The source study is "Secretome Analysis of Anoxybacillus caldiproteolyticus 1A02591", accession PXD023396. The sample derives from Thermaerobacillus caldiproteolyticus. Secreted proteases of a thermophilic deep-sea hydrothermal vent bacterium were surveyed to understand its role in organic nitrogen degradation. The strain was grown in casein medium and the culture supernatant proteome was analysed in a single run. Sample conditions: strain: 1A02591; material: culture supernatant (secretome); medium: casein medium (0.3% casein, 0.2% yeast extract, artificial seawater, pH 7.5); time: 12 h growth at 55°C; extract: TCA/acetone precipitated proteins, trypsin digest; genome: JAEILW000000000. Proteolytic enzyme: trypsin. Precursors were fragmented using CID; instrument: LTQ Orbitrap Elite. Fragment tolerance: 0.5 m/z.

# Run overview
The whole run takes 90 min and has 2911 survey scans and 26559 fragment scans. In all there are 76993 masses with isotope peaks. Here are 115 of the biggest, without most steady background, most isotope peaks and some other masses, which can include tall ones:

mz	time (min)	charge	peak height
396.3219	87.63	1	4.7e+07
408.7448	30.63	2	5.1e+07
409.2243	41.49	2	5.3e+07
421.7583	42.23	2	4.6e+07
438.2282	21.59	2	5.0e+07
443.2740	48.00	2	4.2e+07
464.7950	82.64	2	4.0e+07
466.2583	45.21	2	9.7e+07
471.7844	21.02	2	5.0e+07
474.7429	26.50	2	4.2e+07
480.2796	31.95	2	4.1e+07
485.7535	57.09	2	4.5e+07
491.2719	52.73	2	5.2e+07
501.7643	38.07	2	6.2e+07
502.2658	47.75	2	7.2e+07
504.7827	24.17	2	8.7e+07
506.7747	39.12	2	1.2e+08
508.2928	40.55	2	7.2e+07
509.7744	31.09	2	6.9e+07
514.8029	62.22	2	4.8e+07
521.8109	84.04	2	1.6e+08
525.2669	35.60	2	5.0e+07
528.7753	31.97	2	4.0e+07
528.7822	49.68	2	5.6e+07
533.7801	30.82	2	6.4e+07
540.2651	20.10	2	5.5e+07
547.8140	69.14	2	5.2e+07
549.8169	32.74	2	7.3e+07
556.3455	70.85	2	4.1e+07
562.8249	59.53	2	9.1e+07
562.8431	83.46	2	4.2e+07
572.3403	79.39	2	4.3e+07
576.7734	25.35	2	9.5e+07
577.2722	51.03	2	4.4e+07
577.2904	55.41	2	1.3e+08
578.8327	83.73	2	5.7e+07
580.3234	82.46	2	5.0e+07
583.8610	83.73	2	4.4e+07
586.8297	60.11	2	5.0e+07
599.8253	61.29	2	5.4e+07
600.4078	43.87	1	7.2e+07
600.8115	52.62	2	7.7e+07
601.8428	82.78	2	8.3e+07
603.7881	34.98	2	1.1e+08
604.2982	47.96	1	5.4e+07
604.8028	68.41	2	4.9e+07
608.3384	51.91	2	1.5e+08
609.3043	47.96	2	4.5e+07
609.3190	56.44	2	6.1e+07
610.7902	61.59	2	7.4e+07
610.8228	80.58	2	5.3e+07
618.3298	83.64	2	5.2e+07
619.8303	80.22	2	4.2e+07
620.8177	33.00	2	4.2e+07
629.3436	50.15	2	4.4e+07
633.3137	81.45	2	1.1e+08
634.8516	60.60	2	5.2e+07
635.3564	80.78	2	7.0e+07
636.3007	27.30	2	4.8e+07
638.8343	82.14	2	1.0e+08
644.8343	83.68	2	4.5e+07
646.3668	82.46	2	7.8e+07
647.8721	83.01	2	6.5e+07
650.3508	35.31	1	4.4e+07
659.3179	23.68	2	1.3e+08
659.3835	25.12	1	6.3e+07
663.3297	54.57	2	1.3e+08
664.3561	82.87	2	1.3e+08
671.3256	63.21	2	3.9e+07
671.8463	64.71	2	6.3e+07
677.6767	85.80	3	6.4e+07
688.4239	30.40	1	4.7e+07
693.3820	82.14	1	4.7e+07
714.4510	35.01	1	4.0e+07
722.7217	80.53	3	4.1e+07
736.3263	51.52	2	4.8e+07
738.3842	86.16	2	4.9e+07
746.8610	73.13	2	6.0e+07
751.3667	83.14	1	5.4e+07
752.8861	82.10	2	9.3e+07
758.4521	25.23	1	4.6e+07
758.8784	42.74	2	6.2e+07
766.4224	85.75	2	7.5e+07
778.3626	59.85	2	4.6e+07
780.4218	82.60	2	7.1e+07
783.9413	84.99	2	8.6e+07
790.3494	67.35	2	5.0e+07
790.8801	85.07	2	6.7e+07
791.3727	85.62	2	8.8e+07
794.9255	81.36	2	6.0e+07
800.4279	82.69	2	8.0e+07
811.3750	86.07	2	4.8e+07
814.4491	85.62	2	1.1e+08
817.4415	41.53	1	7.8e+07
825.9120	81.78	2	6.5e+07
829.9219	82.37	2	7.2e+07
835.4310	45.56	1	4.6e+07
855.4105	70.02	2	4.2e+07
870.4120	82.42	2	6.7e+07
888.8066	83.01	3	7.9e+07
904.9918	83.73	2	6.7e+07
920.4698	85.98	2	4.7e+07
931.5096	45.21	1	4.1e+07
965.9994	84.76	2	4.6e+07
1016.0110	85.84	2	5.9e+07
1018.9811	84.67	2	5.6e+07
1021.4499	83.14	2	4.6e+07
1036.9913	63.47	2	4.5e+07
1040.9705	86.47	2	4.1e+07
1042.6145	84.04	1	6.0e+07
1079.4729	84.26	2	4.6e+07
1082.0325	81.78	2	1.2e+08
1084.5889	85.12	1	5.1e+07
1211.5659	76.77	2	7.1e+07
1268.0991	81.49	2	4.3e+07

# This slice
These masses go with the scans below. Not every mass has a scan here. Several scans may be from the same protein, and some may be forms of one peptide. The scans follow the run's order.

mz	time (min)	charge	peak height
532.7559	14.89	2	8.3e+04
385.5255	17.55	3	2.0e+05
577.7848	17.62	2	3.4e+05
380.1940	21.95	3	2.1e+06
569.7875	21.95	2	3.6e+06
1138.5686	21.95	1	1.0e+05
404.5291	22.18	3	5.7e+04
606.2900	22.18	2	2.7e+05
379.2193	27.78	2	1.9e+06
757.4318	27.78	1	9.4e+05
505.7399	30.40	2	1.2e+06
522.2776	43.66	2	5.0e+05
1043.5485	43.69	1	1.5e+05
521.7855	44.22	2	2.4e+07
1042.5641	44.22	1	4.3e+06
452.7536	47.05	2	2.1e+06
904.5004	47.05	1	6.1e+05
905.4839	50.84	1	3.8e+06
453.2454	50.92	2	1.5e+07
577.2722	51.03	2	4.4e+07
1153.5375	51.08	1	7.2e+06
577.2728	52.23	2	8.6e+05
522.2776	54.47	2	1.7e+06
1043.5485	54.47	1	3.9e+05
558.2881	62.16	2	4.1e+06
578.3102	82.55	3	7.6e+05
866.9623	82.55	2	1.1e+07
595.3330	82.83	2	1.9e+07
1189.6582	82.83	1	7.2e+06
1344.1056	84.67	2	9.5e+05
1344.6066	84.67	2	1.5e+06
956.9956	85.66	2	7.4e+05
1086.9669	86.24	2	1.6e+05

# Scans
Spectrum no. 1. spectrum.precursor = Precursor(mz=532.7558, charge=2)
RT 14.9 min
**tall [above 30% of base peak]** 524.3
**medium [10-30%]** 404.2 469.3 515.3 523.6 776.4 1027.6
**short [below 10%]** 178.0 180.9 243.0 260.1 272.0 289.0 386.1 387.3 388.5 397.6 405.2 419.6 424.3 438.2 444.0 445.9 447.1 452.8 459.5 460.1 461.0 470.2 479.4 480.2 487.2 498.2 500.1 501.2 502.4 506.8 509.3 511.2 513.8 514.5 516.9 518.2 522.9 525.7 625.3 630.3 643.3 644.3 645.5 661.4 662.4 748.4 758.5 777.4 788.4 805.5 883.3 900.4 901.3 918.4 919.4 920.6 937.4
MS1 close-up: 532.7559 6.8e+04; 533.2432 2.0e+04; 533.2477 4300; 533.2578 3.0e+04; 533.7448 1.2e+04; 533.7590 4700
Leading candidate: C(+57.02)QDKESGLK
Conf.: 99%
Lower-ranked matches: none in contention
Ions assigned: y7+ = 776.4; y8++ = 452.8; b2+ = 289.0; b8+ = 918.4; b2-NH3+ = 272.0; b3-H2O+ = 386.1; b8-H2O+ = 900.4; b3+ or y4+ = 404.2; y5-H2O+ or b4-NH3+ = 515.3; y6+ or b5+ = 661.4; p-H2O++ = 523.6; b8+ M+1 = 919.4

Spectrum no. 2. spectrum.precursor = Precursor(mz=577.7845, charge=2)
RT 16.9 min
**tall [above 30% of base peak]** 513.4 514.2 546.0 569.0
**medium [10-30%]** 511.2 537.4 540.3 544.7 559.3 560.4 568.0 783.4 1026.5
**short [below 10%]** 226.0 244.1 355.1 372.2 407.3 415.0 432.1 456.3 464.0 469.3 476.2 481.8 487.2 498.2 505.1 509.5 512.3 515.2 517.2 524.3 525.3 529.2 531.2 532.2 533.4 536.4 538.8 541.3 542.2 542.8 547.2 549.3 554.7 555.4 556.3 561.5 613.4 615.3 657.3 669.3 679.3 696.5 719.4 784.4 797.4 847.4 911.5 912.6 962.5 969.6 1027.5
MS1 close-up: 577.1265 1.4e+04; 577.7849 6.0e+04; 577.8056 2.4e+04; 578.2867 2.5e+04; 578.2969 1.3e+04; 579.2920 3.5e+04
Leading candidate: KDKNEAM(+15.99)FR
Conf.: 99%
Lower-ranked matches: none in contention
Ions assigned: y4+ = 540.3; y6+ = 783.4; y7+ = 911.5; y7++ = 456.3; y8+ = 1026.5; y8++ = 514.2; b3+ = 372.2; b5+ = 615.3; b2-H2O+ = 226.0; b8-H2O+ = 962.5; p-H2O++ = 569.0; y4+ M+1 = 541.3; y6+ M+1 = 784.4; y7+ M+1 = 912.6; y8+ M+1 = 1027.5

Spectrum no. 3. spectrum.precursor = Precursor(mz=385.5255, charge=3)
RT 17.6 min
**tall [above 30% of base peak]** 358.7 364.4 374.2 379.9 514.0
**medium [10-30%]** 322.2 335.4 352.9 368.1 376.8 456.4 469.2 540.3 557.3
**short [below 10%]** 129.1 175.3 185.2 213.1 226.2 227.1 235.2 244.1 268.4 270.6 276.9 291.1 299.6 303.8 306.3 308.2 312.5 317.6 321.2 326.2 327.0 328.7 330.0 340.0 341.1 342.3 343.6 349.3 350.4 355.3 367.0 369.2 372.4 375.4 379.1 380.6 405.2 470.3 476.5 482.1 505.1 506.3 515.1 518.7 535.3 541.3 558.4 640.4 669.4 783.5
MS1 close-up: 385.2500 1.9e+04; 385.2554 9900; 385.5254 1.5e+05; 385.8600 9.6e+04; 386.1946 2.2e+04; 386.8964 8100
Same neutral mass as scan 2, at another charge. Shared peaks include scan 2's y4+, y6+, y7++ and y8++.
Leading candidate: KDKNEAM(+15.99)FR
Conf.: 99%
Lower-ranked matches: none in contention
Ions assigned: y1+ = 175.3; y2+ = 322.2; y3+ = 469.2; y4+ = 540.3; y5++ = 335.4; y6+ = 783.5; y7++ = 456.4; y8++ = 514.0; b2+ = 244.1; y8-H2O++ or y8-NH3++ = 505.1; p-H2O+++ = 379.9; y3+ M+1 = 470.3; y4+ M+1 = 541.3

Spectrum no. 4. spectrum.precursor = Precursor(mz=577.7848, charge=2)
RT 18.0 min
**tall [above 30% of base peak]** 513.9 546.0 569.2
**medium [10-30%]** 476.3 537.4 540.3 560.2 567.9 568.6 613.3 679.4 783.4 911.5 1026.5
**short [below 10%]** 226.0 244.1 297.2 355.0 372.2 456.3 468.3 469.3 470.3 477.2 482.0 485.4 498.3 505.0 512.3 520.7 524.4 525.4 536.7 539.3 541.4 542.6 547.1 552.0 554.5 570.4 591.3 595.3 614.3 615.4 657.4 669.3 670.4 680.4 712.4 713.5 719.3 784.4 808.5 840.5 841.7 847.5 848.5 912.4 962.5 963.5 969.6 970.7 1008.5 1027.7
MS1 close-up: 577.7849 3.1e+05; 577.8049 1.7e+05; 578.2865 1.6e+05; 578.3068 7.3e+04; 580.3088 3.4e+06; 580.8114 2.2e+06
The same neutral mass as scan 3, at another charge and at about the same time. Shared peaks include scan 3's b2+, y4+, y6+ and y8++.
Leading candidate: KDKNEAM(+15.99)FR
Conf.: 99%
Lower-ranked matches: none in contention
Ions assigned: y4+ = 540.3; y6+ = 783.4; y7+ = 911.5; y8+ = 1026.5; y8++ = 513.9; b2+ = 244.1; b3+ = 372.2; b5+ = 615.4; y8-H2O+ = 1008.5; b4-H2O+ = 468.3; b8-H2O+ = 962.5; p-H2O++ = 569.2; y4+ M+1 = 541.4; y6+ M+1 = 784.4; y7+ M+1 = 912.4; y8+ M+1 = 1027.7

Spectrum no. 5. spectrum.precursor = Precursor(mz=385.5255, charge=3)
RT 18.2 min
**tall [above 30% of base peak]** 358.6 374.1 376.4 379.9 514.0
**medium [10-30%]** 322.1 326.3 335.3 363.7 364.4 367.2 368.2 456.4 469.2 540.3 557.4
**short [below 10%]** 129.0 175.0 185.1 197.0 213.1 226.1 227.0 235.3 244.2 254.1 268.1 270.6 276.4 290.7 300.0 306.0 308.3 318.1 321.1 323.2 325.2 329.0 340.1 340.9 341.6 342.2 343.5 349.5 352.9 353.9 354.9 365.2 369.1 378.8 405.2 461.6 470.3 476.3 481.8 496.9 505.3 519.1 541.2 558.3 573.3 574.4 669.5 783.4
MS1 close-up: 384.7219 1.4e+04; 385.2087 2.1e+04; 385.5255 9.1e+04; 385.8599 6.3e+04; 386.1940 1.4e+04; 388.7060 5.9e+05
The same precursor as scan 3. The peaks in common include scan 3's y1+, y2+, y3+, y4+, y5++, y6+, y7++ and y8++.
Leading candidate: KDKNEAM(+15.99)FR
Conf.: 99%
Lower-ranked matches: none in contention
Ions assigned: y1+ = 175.0; y2+ = 322.1; y3+ = 469.2; y4+ = 540.3; y4++ = 270.6; y5++ = 335.3; y6+ = 783.4; y7++ = 456.4; y8++ = 514.0; b5++ = 308.3; y5-H2O++ = 326.3; p-H2O+++ = 379.9; y3+ M+1 = 470.3; y4+ M+1 = 541.2

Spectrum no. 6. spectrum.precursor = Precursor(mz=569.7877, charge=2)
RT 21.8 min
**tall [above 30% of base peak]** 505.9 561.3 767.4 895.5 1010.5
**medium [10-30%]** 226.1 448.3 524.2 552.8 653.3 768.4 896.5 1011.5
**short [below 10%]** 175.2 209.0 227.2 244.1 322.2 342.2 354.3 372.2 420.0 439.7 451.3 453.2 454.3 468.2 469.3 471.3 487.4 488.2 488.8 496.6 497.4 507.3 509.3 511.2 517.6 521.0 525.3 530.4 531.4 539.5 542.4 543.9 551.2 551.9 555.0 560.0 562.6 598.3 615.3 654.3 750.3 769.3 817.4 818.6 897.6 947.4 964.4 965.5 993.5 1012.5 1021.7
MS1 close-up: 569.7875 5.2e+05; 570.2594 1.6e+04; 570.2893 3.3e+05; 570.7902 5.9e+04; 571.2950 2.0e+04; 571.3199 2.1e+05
Relative to scan 2, the neutral mass is about 15.99 Da lighter. Shared peaks include scan 2's b3+ and b5+. Shifted by that mass, divided by the ion's charge: scan 2's y4+ to 524.2, y6+ to 767.4, y7+ to 895.5, y7++ to 448.3, y8+ to 1010.5.
Leading candidate: KDKNEAMFR
Conf.: 99%
Lower-ranked matches: none in contention
Ions assigned: y1+ = 175.2; y2+ = 322.2; y3+ = 453.2; y4+ = 524.2; y5+ = 653.3; y6+ = 767.4; y7+ = 895.5; y7++ = 448.3; y8+ = 1010.5; y8++ = 505.9; b2+ = 244.1; b3+ = 372.2; b5+ = 615.3; b7+ = 817.4; b8+ = 964.4; y8-NH3+ = 993.5; b2-H2O+ = 226.1; b3-H2O+ = 354.3; b4-H2O+ = 468.2; b4-NH3+ = 469.3; b5-NH3+ = 598.3; b8-NH3+ = 947.4; p-H2O++ = 561.3; y3+ M+1 = 454.3; y4+ M+1 = 525.3; y5+ M+1 = 654.3; y6+ M+1 = 768.4; b7+ M+1 = 818.6; y7+ M+1 = 896.5; b8+ M+1 = 965.5; y8+ M+1 = 1011.5

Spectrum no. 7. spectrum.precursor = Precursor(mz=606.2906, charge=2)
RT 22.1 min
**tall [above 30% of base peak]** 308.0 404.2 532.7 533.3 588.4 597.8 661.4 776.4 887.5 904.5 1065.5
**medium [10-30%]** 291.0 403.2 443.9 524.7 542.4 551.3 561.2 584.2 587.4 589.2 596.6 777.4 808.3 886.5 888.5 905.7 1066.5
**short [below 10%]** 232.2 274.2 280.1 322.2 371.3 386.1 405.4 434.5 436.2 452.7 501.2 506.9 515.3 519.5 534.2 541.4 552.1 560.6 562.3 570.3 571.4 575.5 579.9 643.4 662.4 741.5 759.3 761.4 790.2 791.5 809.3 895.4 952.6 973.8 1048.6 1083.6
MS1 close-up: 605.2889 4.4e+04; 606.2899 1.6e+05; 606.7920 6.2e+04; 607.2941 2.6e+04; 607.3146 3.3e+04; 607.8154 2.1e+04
Relative to scan 1, this peptide measures about 147.07 Da heavier. Recurring here: scan 1's y7+. Moved by the same mass: that scan's b2+ to 436.2 (b3+ here), b8+ to 1065.5 (b9+ here).
Leading candidate: FC(+57.02)QDKESGLK
Conf.: 99%
Lower-ranked matches: none in contention
Ions assigned: y4+ = 404.2; y5+ = 533.3; y6+ = 661.4; y7+ = 776.4; y8+ = 904.5; y9++ = 532.7; b2+ = 308.0; b3+ = 436.2; b4+ = 551.3; b6+ = 808.3; b7+ = 895.4; b9+ = 1065.5; y5-H2O+ = 515.3; y6-H2O+ = 643.4; y7-NH3+ = 759.3; y8-H2O+ = 886.5; y8-H2O++ = 443.9; b6-H2O+ = 790.2; b9-NH3+ = 1048.6; a2+ = 280.1; p-H2O++ = 597.8; y6+ M+1 = 662.4; y7+ M+1 = 777.4; b6+ M+1 = 809.3; y8+ M+1 = 905.7; b9+ M+1 = 1066.5

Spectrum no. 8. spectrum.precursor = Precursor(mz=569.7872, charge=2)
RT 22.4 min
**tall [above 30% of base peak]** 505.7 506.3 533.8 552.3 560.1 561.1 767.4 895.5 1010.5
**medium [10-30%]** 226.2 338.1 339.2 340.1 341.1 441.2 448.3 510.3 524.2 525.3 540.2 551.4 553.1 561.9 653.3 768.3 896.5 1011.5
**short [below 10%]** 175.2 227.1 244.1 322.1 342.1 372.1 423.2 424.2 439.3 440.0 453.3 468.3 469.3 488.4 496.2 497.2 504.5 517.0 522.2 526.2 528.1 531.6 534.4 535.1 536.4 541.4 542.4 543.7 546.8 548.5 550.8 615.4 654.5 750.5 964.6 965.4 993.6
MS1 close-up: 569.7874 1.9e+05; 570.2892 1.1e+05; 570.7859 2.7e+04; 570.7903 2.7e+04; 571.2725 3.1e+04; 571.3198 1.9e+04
Same precursor as scan 6. Recurring here: scan 6's y3+, y4+, y5+, y6+, y7+, y7++, y8+ and y8++.
Leading candidate: KDKNEAMFR
Conf.: 99%
Lower-ranked matches: none in contention
Ions assigned: y1+ = 175.2; y2+ = 322.1; y3+ = 453.3; y4+ = 524.2; y5+ = 653.3; y6+ = 767.4; y7+ = 895.5; y7++ = 448.3; y8+ = 1010.5; y8++ = 505.7; b2+ = 244.1; b3+ = 372.1; b5+ = 615.4; b8+ = 964.6; y8-NH3+ = 993.6; b2-H2O+ = 226.2; b4-H2O+ = 468.3; p-H2O++ = 561.1; y4+ M+1 = 525.3; y5+ M+1 = 654.5; y6+ M+1 = 768.3; y7+ M+1 = 896.5; b8+ M+1 = 965.4; y8+ M+1 = 1011.5

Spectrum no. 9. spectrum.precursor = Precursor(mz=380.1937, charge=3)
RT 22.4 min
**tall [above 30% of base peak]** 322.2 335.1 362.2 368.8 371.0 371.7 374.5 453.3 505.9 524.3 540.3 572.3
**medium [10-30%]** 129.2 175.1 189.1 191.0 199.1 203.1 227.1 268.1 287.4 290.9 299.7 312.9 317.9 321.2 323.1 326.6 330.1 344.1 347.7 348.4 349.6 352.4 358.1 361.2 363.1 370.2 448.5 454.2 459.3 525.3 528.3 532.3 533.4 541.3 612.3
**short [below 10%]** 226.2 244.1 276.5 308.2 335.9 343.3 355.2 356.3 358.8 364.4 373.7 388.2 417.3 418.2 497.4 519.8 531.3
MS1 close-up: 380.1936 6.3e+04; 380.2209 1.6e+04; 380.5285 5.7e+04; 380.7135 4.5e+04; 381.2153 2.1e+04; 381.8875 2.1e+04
Same neutral mass as scan 8, at another charge and at about the same time. The peaks in common include scan 8's y1+, y2+, y3+, y4+, y7++ and y8++.
Leading candidate: KDKNEAMFR
Conf.: 99%
Lower-ranked matches: none in contention
Ions assigned: y1+ = 175.1; y2+ = 322.2; y3+ = 453.3; y4+ = 524.3; y7++ = 448.5; y8++ = 505.9; b5++ = 308.2; b2-H2O+ = 226.2; b3-NH3+ = 355.2; p-H2O+++ = 374.5; y3+ M+1 = 454.2; y4+ M+1 = 525.3

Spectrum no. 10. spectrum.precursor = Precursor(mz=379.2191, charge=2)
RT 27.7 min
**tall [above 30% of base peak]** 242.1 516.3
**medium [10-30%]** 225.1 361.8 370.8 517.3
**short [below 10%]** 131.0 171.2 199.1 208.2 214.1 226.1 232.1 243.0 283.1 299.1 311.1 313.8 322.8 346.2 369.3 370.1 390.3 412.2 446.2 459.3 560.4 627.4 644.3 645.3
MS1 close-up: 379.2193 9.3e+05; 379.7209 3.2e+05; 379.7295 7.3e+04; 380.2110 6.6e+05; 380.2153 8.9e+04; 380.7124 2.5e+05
Leading candidate: IQGLNGR
Conf.: 99%
Lower-ranked matches: none in contention
Ions assigned: y2+ = 232.1; y3+ = 346.2; y4+ = 459.3; y5+ = 516.3; y6+ = 644.3; y6++ = 322.8; b2+ = 242.1; b3+ = 299.1; b4+ = 412.2; y6-NH3+ = 627.4; b2-NH3+ = 225.1; y5+ M+1 = 517.3; y6+ M+1 = 645.3

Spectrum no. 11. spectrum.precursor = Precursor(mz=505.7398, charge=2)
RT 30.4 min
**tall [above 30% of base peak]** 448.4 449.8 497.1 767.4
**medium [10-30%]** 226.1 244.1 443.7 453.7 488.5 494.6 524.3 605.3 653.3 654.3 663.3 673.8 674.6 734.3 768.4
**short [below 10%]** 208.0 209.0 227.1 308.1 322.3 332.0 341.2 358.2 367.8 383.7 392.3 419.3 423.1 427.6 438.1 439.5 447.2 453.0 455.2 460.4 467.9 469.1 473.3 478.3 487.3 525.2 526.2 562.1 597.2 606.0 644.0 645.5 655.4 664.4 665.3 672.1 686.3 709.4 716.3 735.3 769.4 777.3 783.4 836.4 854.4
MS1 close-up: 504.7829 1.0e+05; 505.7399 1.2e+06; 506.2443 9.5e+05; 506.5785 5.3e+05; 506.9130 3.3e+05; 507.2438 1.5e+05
Relative to scan 9, the neutral mass is about 128.09 Da lighter. Shared peaks include that scan's y2+, y4+ and y7++.
Leading candidate: DKNEAMFR
Conf.: 99%
Lower-ranked matches: none in contention
Ions assigned: y2+ = 322.3; y4+ = 524.3; y5+ = 653.3; y6+ = 767.4; y7++ = 448.4; b2+ = 244.1; b3+ = 358.2; b4+ = 487.3; b7+ = 836.4; b2-H2O+ = 226.1; b3-NH3+ = 341.2; p-H2O++ = 497.1; y4+ M+1 = 525.2; y5+ M+1 = 654.3; y6+ M+1 = 768.4

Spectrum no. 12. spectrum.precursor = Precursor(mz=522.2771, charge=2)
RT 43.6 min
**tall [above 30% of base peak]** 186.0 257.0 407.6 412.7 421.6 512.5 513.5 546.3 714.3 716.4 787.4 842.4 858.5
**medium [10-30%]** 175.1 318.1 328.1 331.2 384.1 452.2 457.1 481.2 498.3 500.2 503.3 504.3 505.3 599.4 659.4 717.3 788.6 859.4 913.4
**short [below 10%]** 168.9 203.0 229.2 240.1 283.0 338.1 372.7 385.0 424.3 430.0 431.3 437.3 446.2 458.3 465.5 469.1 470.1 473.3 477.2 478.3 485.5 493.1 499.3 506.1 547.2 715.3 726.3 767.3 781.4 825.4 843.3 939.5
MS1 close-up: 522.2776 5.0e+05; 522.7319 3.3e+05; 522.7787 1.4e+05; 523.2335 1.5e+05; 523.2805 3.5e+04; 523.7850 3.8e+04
Leading candidate: NAAAGLN(+0.98)LGGGK
Conf.: 99%
Lower-ranked matches: none in contention
Ions assigned: y4+ = 318.1; y5+ = 431.3; y6+ = 546.3; y7+ = 659.4; y8+ = 716.4; y9+ = 787.4; y10+ = 858.5; y11++ = 465.5; b2+ = 186.0; b3+ = 257.0; b4+ = 328.1; b6+ = 498.3; b8+ = 726.3; b2-NH3+ = 168.9; b3-NH3+ = 240.1; b6-NH3+ = 481.2; a3+ = 229.2; p-H2O++ = 513.5; b6+ M+1 = 499.3; y6+ M+1 = 547.2; y8+ M+1 = 717.3; y9+ M+1 = 788.6; y10+ M+1 = 859.4

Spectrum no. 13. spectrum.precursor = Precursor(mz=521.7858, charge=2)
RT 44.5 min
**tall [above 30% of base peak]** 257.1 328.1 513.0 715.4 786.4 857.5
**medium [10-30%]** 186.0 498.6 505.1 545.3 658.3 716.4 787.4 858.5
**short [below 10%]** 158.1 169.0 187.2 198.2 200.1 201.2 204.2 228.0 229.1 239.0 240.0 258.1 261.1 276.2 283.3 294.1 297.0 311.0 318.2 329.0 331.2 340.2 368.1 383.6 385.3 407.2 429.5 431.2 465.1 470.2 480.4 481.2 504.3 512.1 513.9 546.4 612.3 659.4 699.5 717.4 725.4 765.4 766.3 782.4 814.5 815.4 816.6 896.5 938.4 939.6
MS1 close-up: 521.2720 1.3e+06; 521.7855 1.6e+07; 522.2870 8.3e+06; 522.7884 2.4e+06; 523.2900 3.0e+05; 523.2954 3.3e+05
Relative to scan 12, this peptide measures about 0.98 Da lighter. Shared peaks include scan 12's b2+, b3+, b4+, y4+ and y5+.
Leading candidate: NAAAGLNLGGGK
Conf.: 99%
Lower-ranked matches: none in contention
Ions assigned: y2+ = 204.2; y3+ = 261.1; y4+ = 318.2; y5+ = 431.2; y6+ = 545.3; y7+ = 658.3; y8+ = 715.4; y9+ = 786.4; y10+ = 857.5; y10++ = 429.5; b2+ = 186.0; b3+ = 257.1; b4+ = 328.1; b5+ = 385.3; b7+ = 612.3; b9+ = 782.4; b11+ = 896.5; b2-NH3+ = 169.0; b3-NH3+ = 240.0; b5-NH3+ = 368.1; b6-NH3+ = 481.2; a2+ = 158.1; a3+ = 229.1; a6+ = 470.2; p-H2O++ = 513.0; y6+ M+1 = 546.4; y7+ M+1 = 659.4; y8+ M+1 = 716.4; y9+ M+1 = 787.4; y10+ M+1 = 858.5

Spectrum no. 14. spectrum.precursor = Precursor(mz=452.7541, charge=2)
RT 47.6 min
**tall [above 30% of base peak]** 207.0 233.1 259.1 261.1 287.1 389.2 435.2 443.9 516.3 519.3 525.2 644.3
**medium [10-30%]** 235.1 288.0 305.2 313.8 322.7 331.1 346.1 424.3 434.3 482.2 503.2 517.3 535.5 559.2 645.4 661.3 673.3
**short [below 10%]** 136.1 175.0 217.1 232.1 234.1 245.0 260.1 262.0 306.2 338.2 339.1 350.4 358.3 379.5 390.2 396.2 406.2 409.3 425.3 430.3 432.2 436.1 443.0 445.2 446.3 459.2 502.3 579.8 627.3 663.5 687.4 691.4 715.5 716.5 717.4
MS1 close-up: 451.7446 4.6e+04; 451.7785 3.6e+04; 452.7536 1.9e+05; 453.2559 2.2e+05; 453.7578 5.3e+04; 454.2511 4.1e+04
Compared with scan 10, this peptide measures about 147.07 Da heavier. Shared peaks include scan 10's y2+, y3+, y4+, y5+, y6+ and y6++. Shifted by that mass: scan 10's b2+ to 389.2 (b3+ here), b3+ to 446.3 (b4+ here), b4+ to 559.2 (b5+ here).
Leading candidate: FIQGLNGR
Conf.: 99%
Lower-ranked matches: none in contention
Ions assigned: y1+ = 175.0; y2+ = 232.1; y3+ = 346.1; y4+ = 459.2; y5+ = 516.3; y5++ = 259.1; y6+ = 644.3; y6++ = 322.7; b2+ = 261.1; b3+ = 389.2; b4+ = 446.3; b5+ = 559.2; b6+ = 673.3; y6-NH3+ = 627.3; a2+ = 233.1; p-H2O++ = 443.9; b3+ M+1 = 390.2; y5+ M+1 = 517.3; y6+ M+1 = 645.4

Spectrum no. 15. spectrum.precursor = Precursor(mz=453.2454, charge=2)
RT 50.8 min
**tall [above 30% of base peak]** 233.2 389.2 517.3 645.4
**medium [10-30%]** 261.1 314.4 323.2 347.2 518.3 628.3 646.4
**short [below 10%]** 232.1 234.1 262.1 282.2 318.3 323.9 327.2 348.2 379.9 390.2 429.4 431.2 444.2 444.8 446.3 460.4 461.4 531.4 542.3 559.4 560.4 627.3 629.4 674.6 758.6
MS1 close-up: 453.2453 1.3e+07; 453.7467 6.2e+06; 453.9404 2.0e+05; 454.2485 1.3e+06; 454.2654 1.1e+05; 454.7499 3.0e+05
Compared with scan 14, this peptide measures about 0.98 Da heavier. The peaks in common include that scan's b2+, b3+, b5+, y2+ and y6++.
Leading candidate: FIQGLN(+0.98)GR
Conf.: 99%
Lower-ranked matches: none in contention
Ions assigned: y2+ = 232.1; y3+ = 347.2; y4+ = 460.4; y5+ = 517.3; y6+ = 645.4; y6++ = 323.2; b2+ = 261.1; b3+ = 389.2; b5+ = 559.4; y6-H2O+ = 627.3; y6-NH3+ = 628.3; a2+ = 233.2; a5+ = 531.4; p-H2O++ = 444.2; b3+ M+1 = 390.2; y4+ M+1 = 461.4; y5+ M+1 = 518.3; b5+ M+1 = 560.4; y6-NH3+ M+1 = 629.4; y6+ M+1 = 646.4

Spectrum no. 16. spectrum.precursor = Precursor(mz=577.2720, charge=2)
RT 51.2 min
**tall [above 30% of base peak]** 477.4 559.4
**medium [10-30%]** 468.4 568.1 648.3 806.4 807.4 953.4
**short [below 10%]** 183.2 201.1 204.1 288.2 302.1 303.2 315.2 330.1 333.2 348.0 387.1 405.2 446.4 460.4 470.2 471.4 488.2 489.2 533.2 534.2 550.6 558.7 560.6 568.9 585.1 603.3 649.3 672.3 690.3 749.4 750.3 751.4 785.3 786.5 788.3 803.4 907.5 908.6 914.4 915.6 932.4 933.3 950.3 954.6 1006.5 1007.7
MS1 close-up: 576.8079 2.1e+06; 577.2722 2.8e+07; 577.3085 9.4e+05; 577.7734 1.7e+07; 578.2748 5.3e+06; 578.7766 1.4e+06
Leading candidate: EAFGTDSLEGK
Conf.: 99%
Lower-ranked matches: none in contention
Ions assigned: y2+ = 204.1; y3+ = 333.2; y4+ = 446.4; y5+ = 533.2; y6+ = 648.3; y7+ = 749.4; y8+ = 806.4; y9+ = 953.4; y9++ = 477.4; b2+ = 201.1; b9+ = 950.3; y3-H2O+ = 315.2; y8-H2O+ = 788.3; y9-H2O++ = 468.4; y10-H2O+ = 1006.5; b3-H2O+ = 330.1; b4-H2O+ = 387.1; b5-H2O+ = 488.2; b6-H2O+ = 603.3; b7-H2O+ = 690.3; b8-H2O+ = 803.4; b9-H2O+ = 932.4; p-H2O++ = 568.1; y5+ M+1 = 534.2; y6+ M+1 = 649.3; y7+ M+1 = 750.3; y8+ M+1 = 807.4; b9-H2O+ M+1 = 933.3; y9+ M+1 = 954.6

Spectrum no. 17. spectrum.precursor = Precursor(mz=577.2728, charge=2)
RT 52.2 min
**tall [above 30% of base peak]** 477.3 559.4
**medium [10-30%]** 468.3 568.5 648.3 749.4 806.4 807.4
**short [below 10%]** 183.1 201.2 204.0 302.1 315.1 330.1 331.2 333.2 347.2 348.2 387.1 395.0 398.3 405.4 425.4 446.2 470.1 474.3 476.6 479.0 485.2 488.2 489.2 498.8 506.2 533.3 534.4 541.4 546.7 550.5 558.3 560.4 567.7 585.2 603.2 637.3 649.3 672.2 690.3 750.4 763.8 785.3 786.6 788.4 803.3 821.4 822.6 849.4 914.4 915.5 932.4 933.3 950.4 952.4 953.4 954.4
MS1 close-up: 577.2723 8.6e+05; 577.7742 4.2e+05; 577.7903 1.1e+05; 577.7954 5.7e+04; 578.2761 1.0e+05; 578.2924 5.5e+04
The same precursor as scan 16. Recurring here: that scan's y3+, y4+, y5+, y6+, y7+, y8+, y9+ and y9++.
Leading candidate: EAFGTDSLEGK
Conf.: 99%
Lower-ranked matches: none in contention
Ions assigned: y2+ = 204.0; y3+ = 333.2; y4+ = 446.2; y5+ = 533.3; y6+ = 648.3; y7+ = 749.4; y8+ = 806.4; y9+ = 953.4; y9++ = 477.3; b2+ = 201.2; b3+ = 348.2; b5+ = 506.2; b9+ = 950.4; y3-H2O+ = 315.1; y9-H2O++ = 468.3; b3-H2O+ = 330.1; b4-H2O+ = 387.1; b5-H2O+ = 488.2; b6-H2O+ = 603.2; b7-H2O+ = 690.3; b8-H2O+ = 803.3; b9-H2O+ = 932.4; p-H2O++ = 568.5; b5-H2O+ M+1 = 489.2; y5+ M+1 = 534.4; y6+ M+1 = 649.3; y7+ M+1 = 750.4; y8+ M+1 = 807.4; b9-H2O+ M+1 = 933.3; y9+ M+1 = 954.4

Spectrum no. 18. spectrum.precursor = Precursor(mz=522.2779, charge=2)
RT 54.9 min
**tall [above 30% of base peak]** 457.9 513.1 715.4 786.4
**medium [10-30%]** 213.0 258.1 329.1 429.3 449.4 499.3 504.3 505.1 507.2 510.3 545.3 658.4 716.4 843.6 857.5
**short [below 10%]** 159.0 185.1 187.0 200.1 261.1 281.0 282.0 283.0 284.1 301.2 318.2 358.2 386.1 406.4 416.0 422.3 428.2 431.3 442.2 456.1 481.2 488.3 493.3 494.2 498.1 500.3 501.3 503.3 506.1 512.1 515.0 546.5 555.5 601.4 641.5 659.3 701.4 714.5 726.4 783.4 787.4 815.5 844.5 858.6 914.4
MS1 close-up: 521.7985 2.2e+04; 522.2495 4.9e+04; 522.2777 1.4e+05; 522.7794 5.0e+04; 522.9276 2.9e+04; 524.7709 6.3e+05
The same precursor as scan 12, but 11 min later. A modification may sit on another residue here, which would move the fragments between the two sites. Recurring here: scan 12's b8+, y4+ and y5+.
Leading candidate: N(+0.98)AAAGLNLGGGK
Conf.: 99%
Lower-ranked matches: none in contention
Ions assigned: y3+ = 261.1; y4+ = 318.2; y5+ = 431.3; y6+ = 545.3; y7+ = 658.4; y8+ = 715.4; y9+ = 786.4; y10+ = 857.5; y10++ = 429.3; b2+ = 187.0; b3+ = 258.1; b4+ = 329.1; b5+ = 386.1; b6+ = 499.3; b8+ = 726.4; b9+ = 783.4; b6-H2O+ = 481.2; a2+ = 159.0; p-H2O++ = 513.1; b6+ M+1 = 500.3; y6+ M+1 = 546.5; y7+ M+1 = 659.3; y8+ M+1 = 716.4; y9+ M+1 = 787.4; y10+ M+1 = 858.6

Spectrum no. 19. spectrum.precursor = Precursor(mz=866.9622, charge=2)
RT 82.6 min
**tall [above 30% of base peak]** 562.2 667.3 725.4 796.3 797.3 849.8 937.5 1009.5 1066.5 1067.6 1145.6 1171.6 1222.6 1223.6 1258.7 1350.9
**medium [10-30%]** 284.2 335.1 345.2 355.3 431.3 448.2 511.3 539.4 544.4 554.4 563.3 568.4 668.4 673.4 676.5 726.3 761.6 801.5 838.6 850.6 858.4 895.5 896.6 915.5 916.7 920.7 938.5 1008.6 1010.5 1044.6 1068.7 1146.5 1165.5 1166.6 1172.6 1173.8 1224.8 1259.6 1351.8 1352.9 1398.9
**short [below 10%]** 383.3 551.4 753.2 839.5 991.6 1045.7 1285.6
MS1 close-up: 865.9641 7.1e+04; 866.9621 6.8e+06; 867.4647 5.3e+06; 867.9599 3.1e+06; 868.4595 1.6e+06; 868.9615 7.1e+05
Leading candidate: VIAVQGVGNVAYNLC(+57.02)R
Conf.: 99%
Lower-ranked matches: none in contention
Ions assigned: y2+ = 335.1; y3+ = 448.2; y4+ = 562.2; y5+ = 725.4; y6+ = 796.3; y7+ = 895.5; y8+ = 1009.5; y9+ = 1066.5; y10+ = 1165.5; y11+ = 1222.6; y12+ = 1350.9; b3+ = 284.2; b4+ = 383.3; b5+ = 511.3; b6+ = 568.4; b7+ = 667.3; b9+ = 838.6; b10+ = 937.5; b11+ = 1008.6; b12+ = 1171.6; b13+ = 1285.6; b14+ = 1398.9; y3-NH3+ = 431.3; b6-NH3+ = 551.4; b11-NH3+ = 991.6; a4+ = 355.3; y4+ M+1 = 563.3; b7+ M+1 = 668.4; y5+ M+1 = 726.3; y6+ M+1 = 797.3; y7+ M+1 = 896.6; b10+ M+1 = 938.5; y8+ M+1 = 1010.5; y9+ M+1 = 1067.6; y10+ M+1 = 1166.6; b12+ M+1 = 1172.6; y11+ M+1 = 1223.6; y12+ M+1 = 1351.8

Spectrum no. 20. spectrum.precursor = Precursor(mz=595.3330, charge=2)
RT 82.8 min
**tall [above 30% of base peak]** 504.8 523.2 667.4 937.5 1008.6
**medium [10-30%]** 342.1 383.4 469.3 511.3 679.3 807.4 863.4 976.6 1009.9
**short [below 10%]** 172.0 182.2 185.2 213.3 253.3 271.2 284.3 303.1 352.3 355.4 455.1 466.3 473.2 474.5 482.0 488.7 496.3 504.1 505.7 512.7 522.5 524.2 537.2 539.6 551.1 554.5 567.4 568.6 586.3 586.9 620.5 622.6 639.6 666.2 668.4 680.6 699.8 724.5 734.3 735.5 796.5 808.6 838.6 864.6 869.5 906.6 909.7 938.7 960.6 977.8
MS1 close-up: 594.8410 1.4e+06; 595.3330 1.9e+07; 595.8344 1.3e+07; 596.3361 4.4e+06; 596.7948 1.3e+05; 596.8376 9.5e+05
Compared with scan 19, the neutral mass is about 543.26 Da lighter. Recurring here: scan 19's b3+, b4+, b5+, b6+, b7+, b9+, b10+ and b11+. Moved by the same mass: scan 19's y5+ to 182.2 (y1+ here), y6+ to 253.3 (y2+ here), y7+ to 352.3 (y3+ here), y8+ to 466.3 (y4+ here), y9+ to 523.2 (y5+ here).
Leading candidate: VIAVQGVGNVAY
Conf.: 99%
Lower-ranked matches: none in contention
Ions assigned: y1+ = 182.2; y2+ = 253.3; y3+ = 352.3; y4+ = 466.3; y5+ = 523.2; y7+ = 679.3; y8+ = 807.4; y9+ = 906.6; b2+ = 213.3; b3+ = 284.3; b4+ = 383.4; b5+ = 511.3; b6+ = 568.6; b7+ = 667.4; b8+ = 724.5; b9+ = 838.6; b10+ = 937.5; b11+ = 1008.6; a2+ = 185.2; a4+ = 355.4; y5+ M+1 = 524.2; b7+ M+1 = 668.4; y8+ M+1 = 808.6; b10+ M+1 = 938.7

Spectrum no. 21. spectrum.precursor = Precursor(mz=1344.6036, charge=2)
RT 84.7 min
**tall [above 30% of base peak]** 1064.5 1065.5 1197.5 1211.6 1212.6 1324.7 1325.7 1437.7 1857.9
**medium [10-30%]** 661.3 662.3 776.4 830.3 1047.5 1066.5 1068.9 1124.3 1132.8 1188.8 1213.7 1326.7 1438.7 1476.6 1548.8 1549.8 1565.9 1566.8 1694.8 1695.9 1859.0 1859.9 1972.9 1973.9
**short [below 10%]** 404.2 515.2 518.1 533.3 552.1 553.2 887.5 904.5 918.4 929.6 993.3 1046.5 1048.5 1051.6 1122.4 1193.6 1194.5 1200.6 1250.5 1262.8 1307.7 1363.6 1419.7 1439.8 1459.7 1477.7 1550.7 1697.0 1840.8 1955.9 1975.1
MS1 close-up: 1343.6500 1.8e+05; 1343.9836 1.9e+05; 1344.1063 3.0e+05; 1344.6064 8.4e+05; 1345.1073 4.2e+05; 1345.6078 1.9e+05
Leading candidate: YMEQYDYEQLLFC(+57.02)QDKESGLK selected as M+1
Conf.: 99%
Lower-ranked matches: none in contention
Ions assigned: y4+ = 404.2; y5+ = 533.3; y6+ = 661.3; y7+ = 776.4; y8+ = 904.5; y9+ = 1064.5; y10+ = 1211.6; y11+ = 1324.7; y12+ = 1437.7; y13+ = 1565.9; y14+ = 1694.8; y15+ = 1857.9; y15++ = 929.6; y16+ = 1972.9; y18++ = 1132.8; y19++ = 1197.5; y20++ = 1262.8; b4+ = 552.1; b6+ = 830.3; b7+ = 993.3; b8+ = 1122.4; b9+ = 1250.5; b10+ = 1363.6; b11+ = 1476.6; y5-H2O+ = 515.2; y8-NH3+ = 887.5; y9-H2O+ = 1046.5; y9-NH3+ = 1047.5; y10-H2O+ = 1193.6; y10-NH3+ = 1194.5; y11-NH3+ = 1307.7; y12-H2O+ = 1419.7; y13-NH3+ = 1548.8; y15-NH3+ = 1840.8; y16-NH3+ = 1955.9; b11-NH3+ = 1459.7; y17++ or b16-H2O++ = 1068.9; y6+ M+1 = 662.3; y9-NH3+ M+1 = 1048.5; y9+ M+1 = 1065.5; y10+ M+1 = 1212.6; y11+ M+1 = 1325.7; y12+ M+1 = 1438.7; b11+ M+1 = 1477.7; y13-NH3+ M+1 = 1549.8; y13+ M+1 = 1566.8; y14+ M+1 = 1695.9; y15+ M+1 = 1859.0; y16+ M+1 = 1973.9

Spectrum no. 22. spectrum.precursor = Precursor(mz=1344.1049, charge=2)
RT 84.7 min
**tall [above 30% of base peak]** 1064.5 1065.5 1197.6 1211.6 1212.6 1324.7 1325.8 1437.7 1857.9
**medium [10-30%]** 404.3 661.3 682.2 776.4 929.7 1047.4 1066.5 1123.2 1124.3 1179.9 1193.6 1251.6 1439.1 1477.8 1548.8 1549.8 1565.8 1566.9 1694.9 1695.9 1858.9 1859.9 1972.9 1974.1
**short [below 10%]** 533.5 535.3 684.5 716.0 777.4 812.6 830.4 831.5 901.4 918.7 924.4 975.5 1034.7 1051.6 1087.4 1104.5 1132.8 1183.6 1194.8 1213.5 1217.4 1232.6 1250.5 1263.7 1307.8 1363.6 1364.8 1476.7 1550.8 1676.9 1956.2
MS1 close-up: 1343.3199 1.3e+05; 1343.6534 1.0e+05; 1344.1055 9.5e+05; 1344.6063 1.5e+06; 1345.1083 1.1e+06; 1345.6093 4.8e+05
Compared with scan 7, this peptide measures about 1475.63 Da heavier. Recurring here: that scan's y4+, y5+, y6+ and y7+.
Leading candidate: YMEQYDYEQLLFC(+57.02)QDKESGLK
Conf.: 99%
Lower-ranked matches: none in contention
Ions assigned: y4+ = 404.3; y5+ = 533.5; y6+ = 661.3; y7+ = 776.4; y9+ = 1064.5; y10+ = 1211.6; y11+ = 1324.7; y12+ = 1437.7; y13+ = 1565.8; y14+ = 1694.9; y15+ = 1857.9; y15++ = 929.7; y16+ = 1972.9; y18++ = 1132.8; b6+ = 830.4; b9+ = 1250.5; b10+ = 1363.6; b11+ = 1476.7; y9-NH3+ = 1047.4; y10-H2O+ = 1193.6; y11-NH3+ = 1307.8; y13-NH3+ = 1548.8; y14-H2O+ = 1676.9; b4-NH3+ = 535.3; b7-H2O+ = 975.5; b8-H2O+ = 1104.5; b9-H2O+ = 1232.6; y7+ M+1 = 777.4; y9+ M+1 = 1065.5; y10+ M+1 = 1212.6; y11+ M+1 = 1325.8; b10+ M+1 = 1364.8; y13-NH3+ M+1 = 1549.8; y13+ M+1 = 1566.9; y14+ M+1 = 1695.9; y15+ M+1 = 1858.9

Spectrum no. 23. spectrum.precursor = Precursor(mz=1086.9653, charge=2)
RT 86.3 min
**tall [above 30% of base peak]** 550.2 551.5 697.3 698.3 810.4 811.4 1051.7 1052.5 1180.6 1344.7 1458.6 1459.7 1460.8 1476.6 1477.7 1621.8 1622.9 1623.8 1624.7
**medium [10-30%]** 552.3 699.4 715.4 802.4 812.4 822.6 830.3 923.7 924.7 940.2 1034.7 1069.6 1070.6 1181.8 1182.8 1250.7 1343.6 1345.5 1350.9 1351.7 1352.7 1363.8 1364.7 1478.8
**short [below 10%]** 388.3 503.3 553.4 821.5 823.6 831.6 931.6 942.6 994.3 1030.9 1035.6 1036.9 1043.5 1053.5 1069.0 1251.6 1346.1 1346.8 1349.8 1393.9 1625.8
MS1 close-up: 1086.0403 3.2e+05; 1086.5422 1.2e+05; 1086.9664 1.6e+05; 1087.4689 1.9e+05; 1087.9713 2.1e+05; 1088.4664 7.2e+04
Against scan 22, the neutral mass is about 514.28 Da lighter. Recurring here: that scan's b6+ and b11+. Shifted by that mass: that scan's y9+ to 550.2 (y4+ here), y10+ to 697.3 (y5+ here), y11+ to 810.4 (y6+ here), y13+ to 1051.7 (y8+ here), y14+ to 1180.6 (y9+ here).
Leading candidate: YMEQYDYEQLLFC(+57.02)QDK
Conf.: 99%
Lower-ranked matches: none in contention
Ions assigned: y4+ = 550.2; y5+ = 697.3; y6+ = 810.4; y8+ = 1051.7; y9+ = 1180.6; y10+ = 1343.6; y11+ = 1458.6; y12+ = 1621.8; y14++ = 940.2; b5+ = 715.4; b6+ = 830.3; b11+ = 1476.6; b12+ = 1623.8; y12-H2O++ or a6+ = 802.4; y5+ M+1 = 698.3; b11+ M+1 = 1477.7; y12+ M+1 = 1622.9; b12+ M+1 = 1624.7

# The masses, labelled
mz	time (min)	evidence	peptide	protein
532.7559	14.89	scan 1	C(+57.02)QDKESGLK	Leucine dehydrogenase (A0A7V9Z3N7)
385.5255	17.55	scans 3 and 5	KDKNEAM(+15.99)FR	Leucine dehydrogenase (A0A7V9Z3N7)
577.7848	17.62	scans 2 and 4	KDKNEAM(+15.99)FR	Leucine dehydrogenase (A0A7V9Z3N7)
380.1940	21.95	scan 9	KDKNEAMFR	Leucine dehydrogenase (A0A7V9Z3N7)
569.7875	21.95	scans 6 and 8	KDKNEAMFR	Leucine dehydrogenase (A0A7V9Z3N7)
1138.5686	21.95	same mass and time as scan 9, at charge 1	KDKNEAMFR	Leucine dehydrogenase (A0A7V9Z3N7)
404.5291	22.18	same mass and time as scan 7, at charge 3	FC(+57.02)QDKESGLK	Leucine dehydrogenase (A0A7V9Z3N7)
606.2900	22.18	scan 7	FC(+57.02)QDKESGLK	Leucine dehydrogenase (A0A7V9Z3N7)
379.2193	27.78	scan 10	IQGLNGR	Leucine dehydrogenase (A0A7V9Z3N7)
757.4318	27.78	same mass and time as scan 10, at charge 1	IQGLNGR	Leucine dehydrogenase (A0A7V9Z3N7)
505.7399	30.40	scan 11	DKNEAMFR	Leucine dehydrogenase (A0A7V9Z3N7)
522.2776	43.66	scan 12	NAAAGLN(+0.98)LGGGK	Leucine dehydrogenase (A0A7V9Z3N7)
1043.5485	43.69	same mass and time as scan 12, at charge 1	NAAAGLN(+0.98)LGGGK	Leucine dehydrogenase (A0A7V9Z3N7)
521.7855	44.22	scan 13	NAAAGLNLGGGK	Leucine dehydrogenase (A0A7V9Z3N7)
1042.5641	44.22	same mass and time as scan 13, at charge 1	NAAAGLNLGGGK	Leucine dehydrogenase (A0A7V9Z3N7)
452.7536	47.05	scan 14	FIQGLNGR	Leucine dehydrogenase (A0A7V9Z3N7)
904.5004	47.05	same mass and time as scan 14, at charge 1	FIQGLNGR	Leucine dehydrogenase (A0A7V9Z3N7)
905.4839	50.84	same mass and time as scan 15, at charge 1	FIQGLN(+0.98)GR	Leucine dehydrogenase (A0A7V9Z3N7)
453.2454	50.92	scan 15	FIQGLN(+0.98)GR	Leucine dehydrogenase (A0A7V9Z3N7)
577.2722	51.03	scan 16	EAFGTDSLEGK	Leucine dehydrogenase (A0A7V9Z3N7)
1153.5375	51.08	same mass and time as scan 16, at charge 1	EAFGTDSLEGK	Leucine dehydrogenase (A0A7V9Z3N7)
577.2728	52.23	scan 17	EAFGTDSLEGK	Leucine dehydrogenase (A0A7V9Z3N7)
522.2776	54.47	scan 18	N(+0.98)AAAGLNLGGGK	Leucine dehydrogenase (A0A7V9Z3N7)
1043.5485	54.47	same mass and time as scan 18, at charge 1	N(+0.98)AAAGLNLGGGK	Leucine dehydrogenase (A0A7V9Z3N7)
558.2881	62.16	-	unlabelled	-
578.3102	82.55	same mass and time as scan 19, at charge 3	VIAVQGVGNVAYNLC(+57.02)R	Leucine dehydrogenase (A0A7V9Z3N7)
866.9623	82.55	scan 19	VIAVQGVGNVAYNLC(+57.02)R	Leucine dehydrogenase (A0A7V9Z3N7)
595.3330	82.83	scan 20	VIAVQGVGNVAY	Leucine dehydrogenase (A0A7V9Z3N7)
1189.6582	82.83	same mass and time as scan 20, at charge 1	VIAVQGVGNVAY	Leucine dehydrogenase (A0A7V9Z3N7)
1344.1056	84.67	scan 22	YMEQYDYEQLLFC(+57.02)QDKESGLK	Leucine dehydrogenase (A0A7V9Z3N7)
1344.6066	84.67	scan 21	YMEQYDYEQLLFC(+57.02)QDKESGLK selected as M+1	Leucine dehydrogenase (A0A7V9Z3N7)
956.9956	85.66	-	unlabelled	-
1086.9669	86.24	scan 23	YMEQYDYEQLLFC(+57.02)QDK	Leucine dehydrogenase (A0A7V9Z3N7)

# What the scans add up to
- Scans 1, 2, 3, 4, 5, 6, 7, 8, 9, 10, 11, 12, 13, 14, 15, 16, 17, 18, 19, 20, 21, 22 and 23: 12 peptides of Leucine dehydrogenase (HNR31_000140, A0A7V9Z3N7, Thermaerobacillus caldiproteolyticus). These scans cover residues 6-26, 69-80, 89-97, 102-109 and 164-190 of its 367 residues.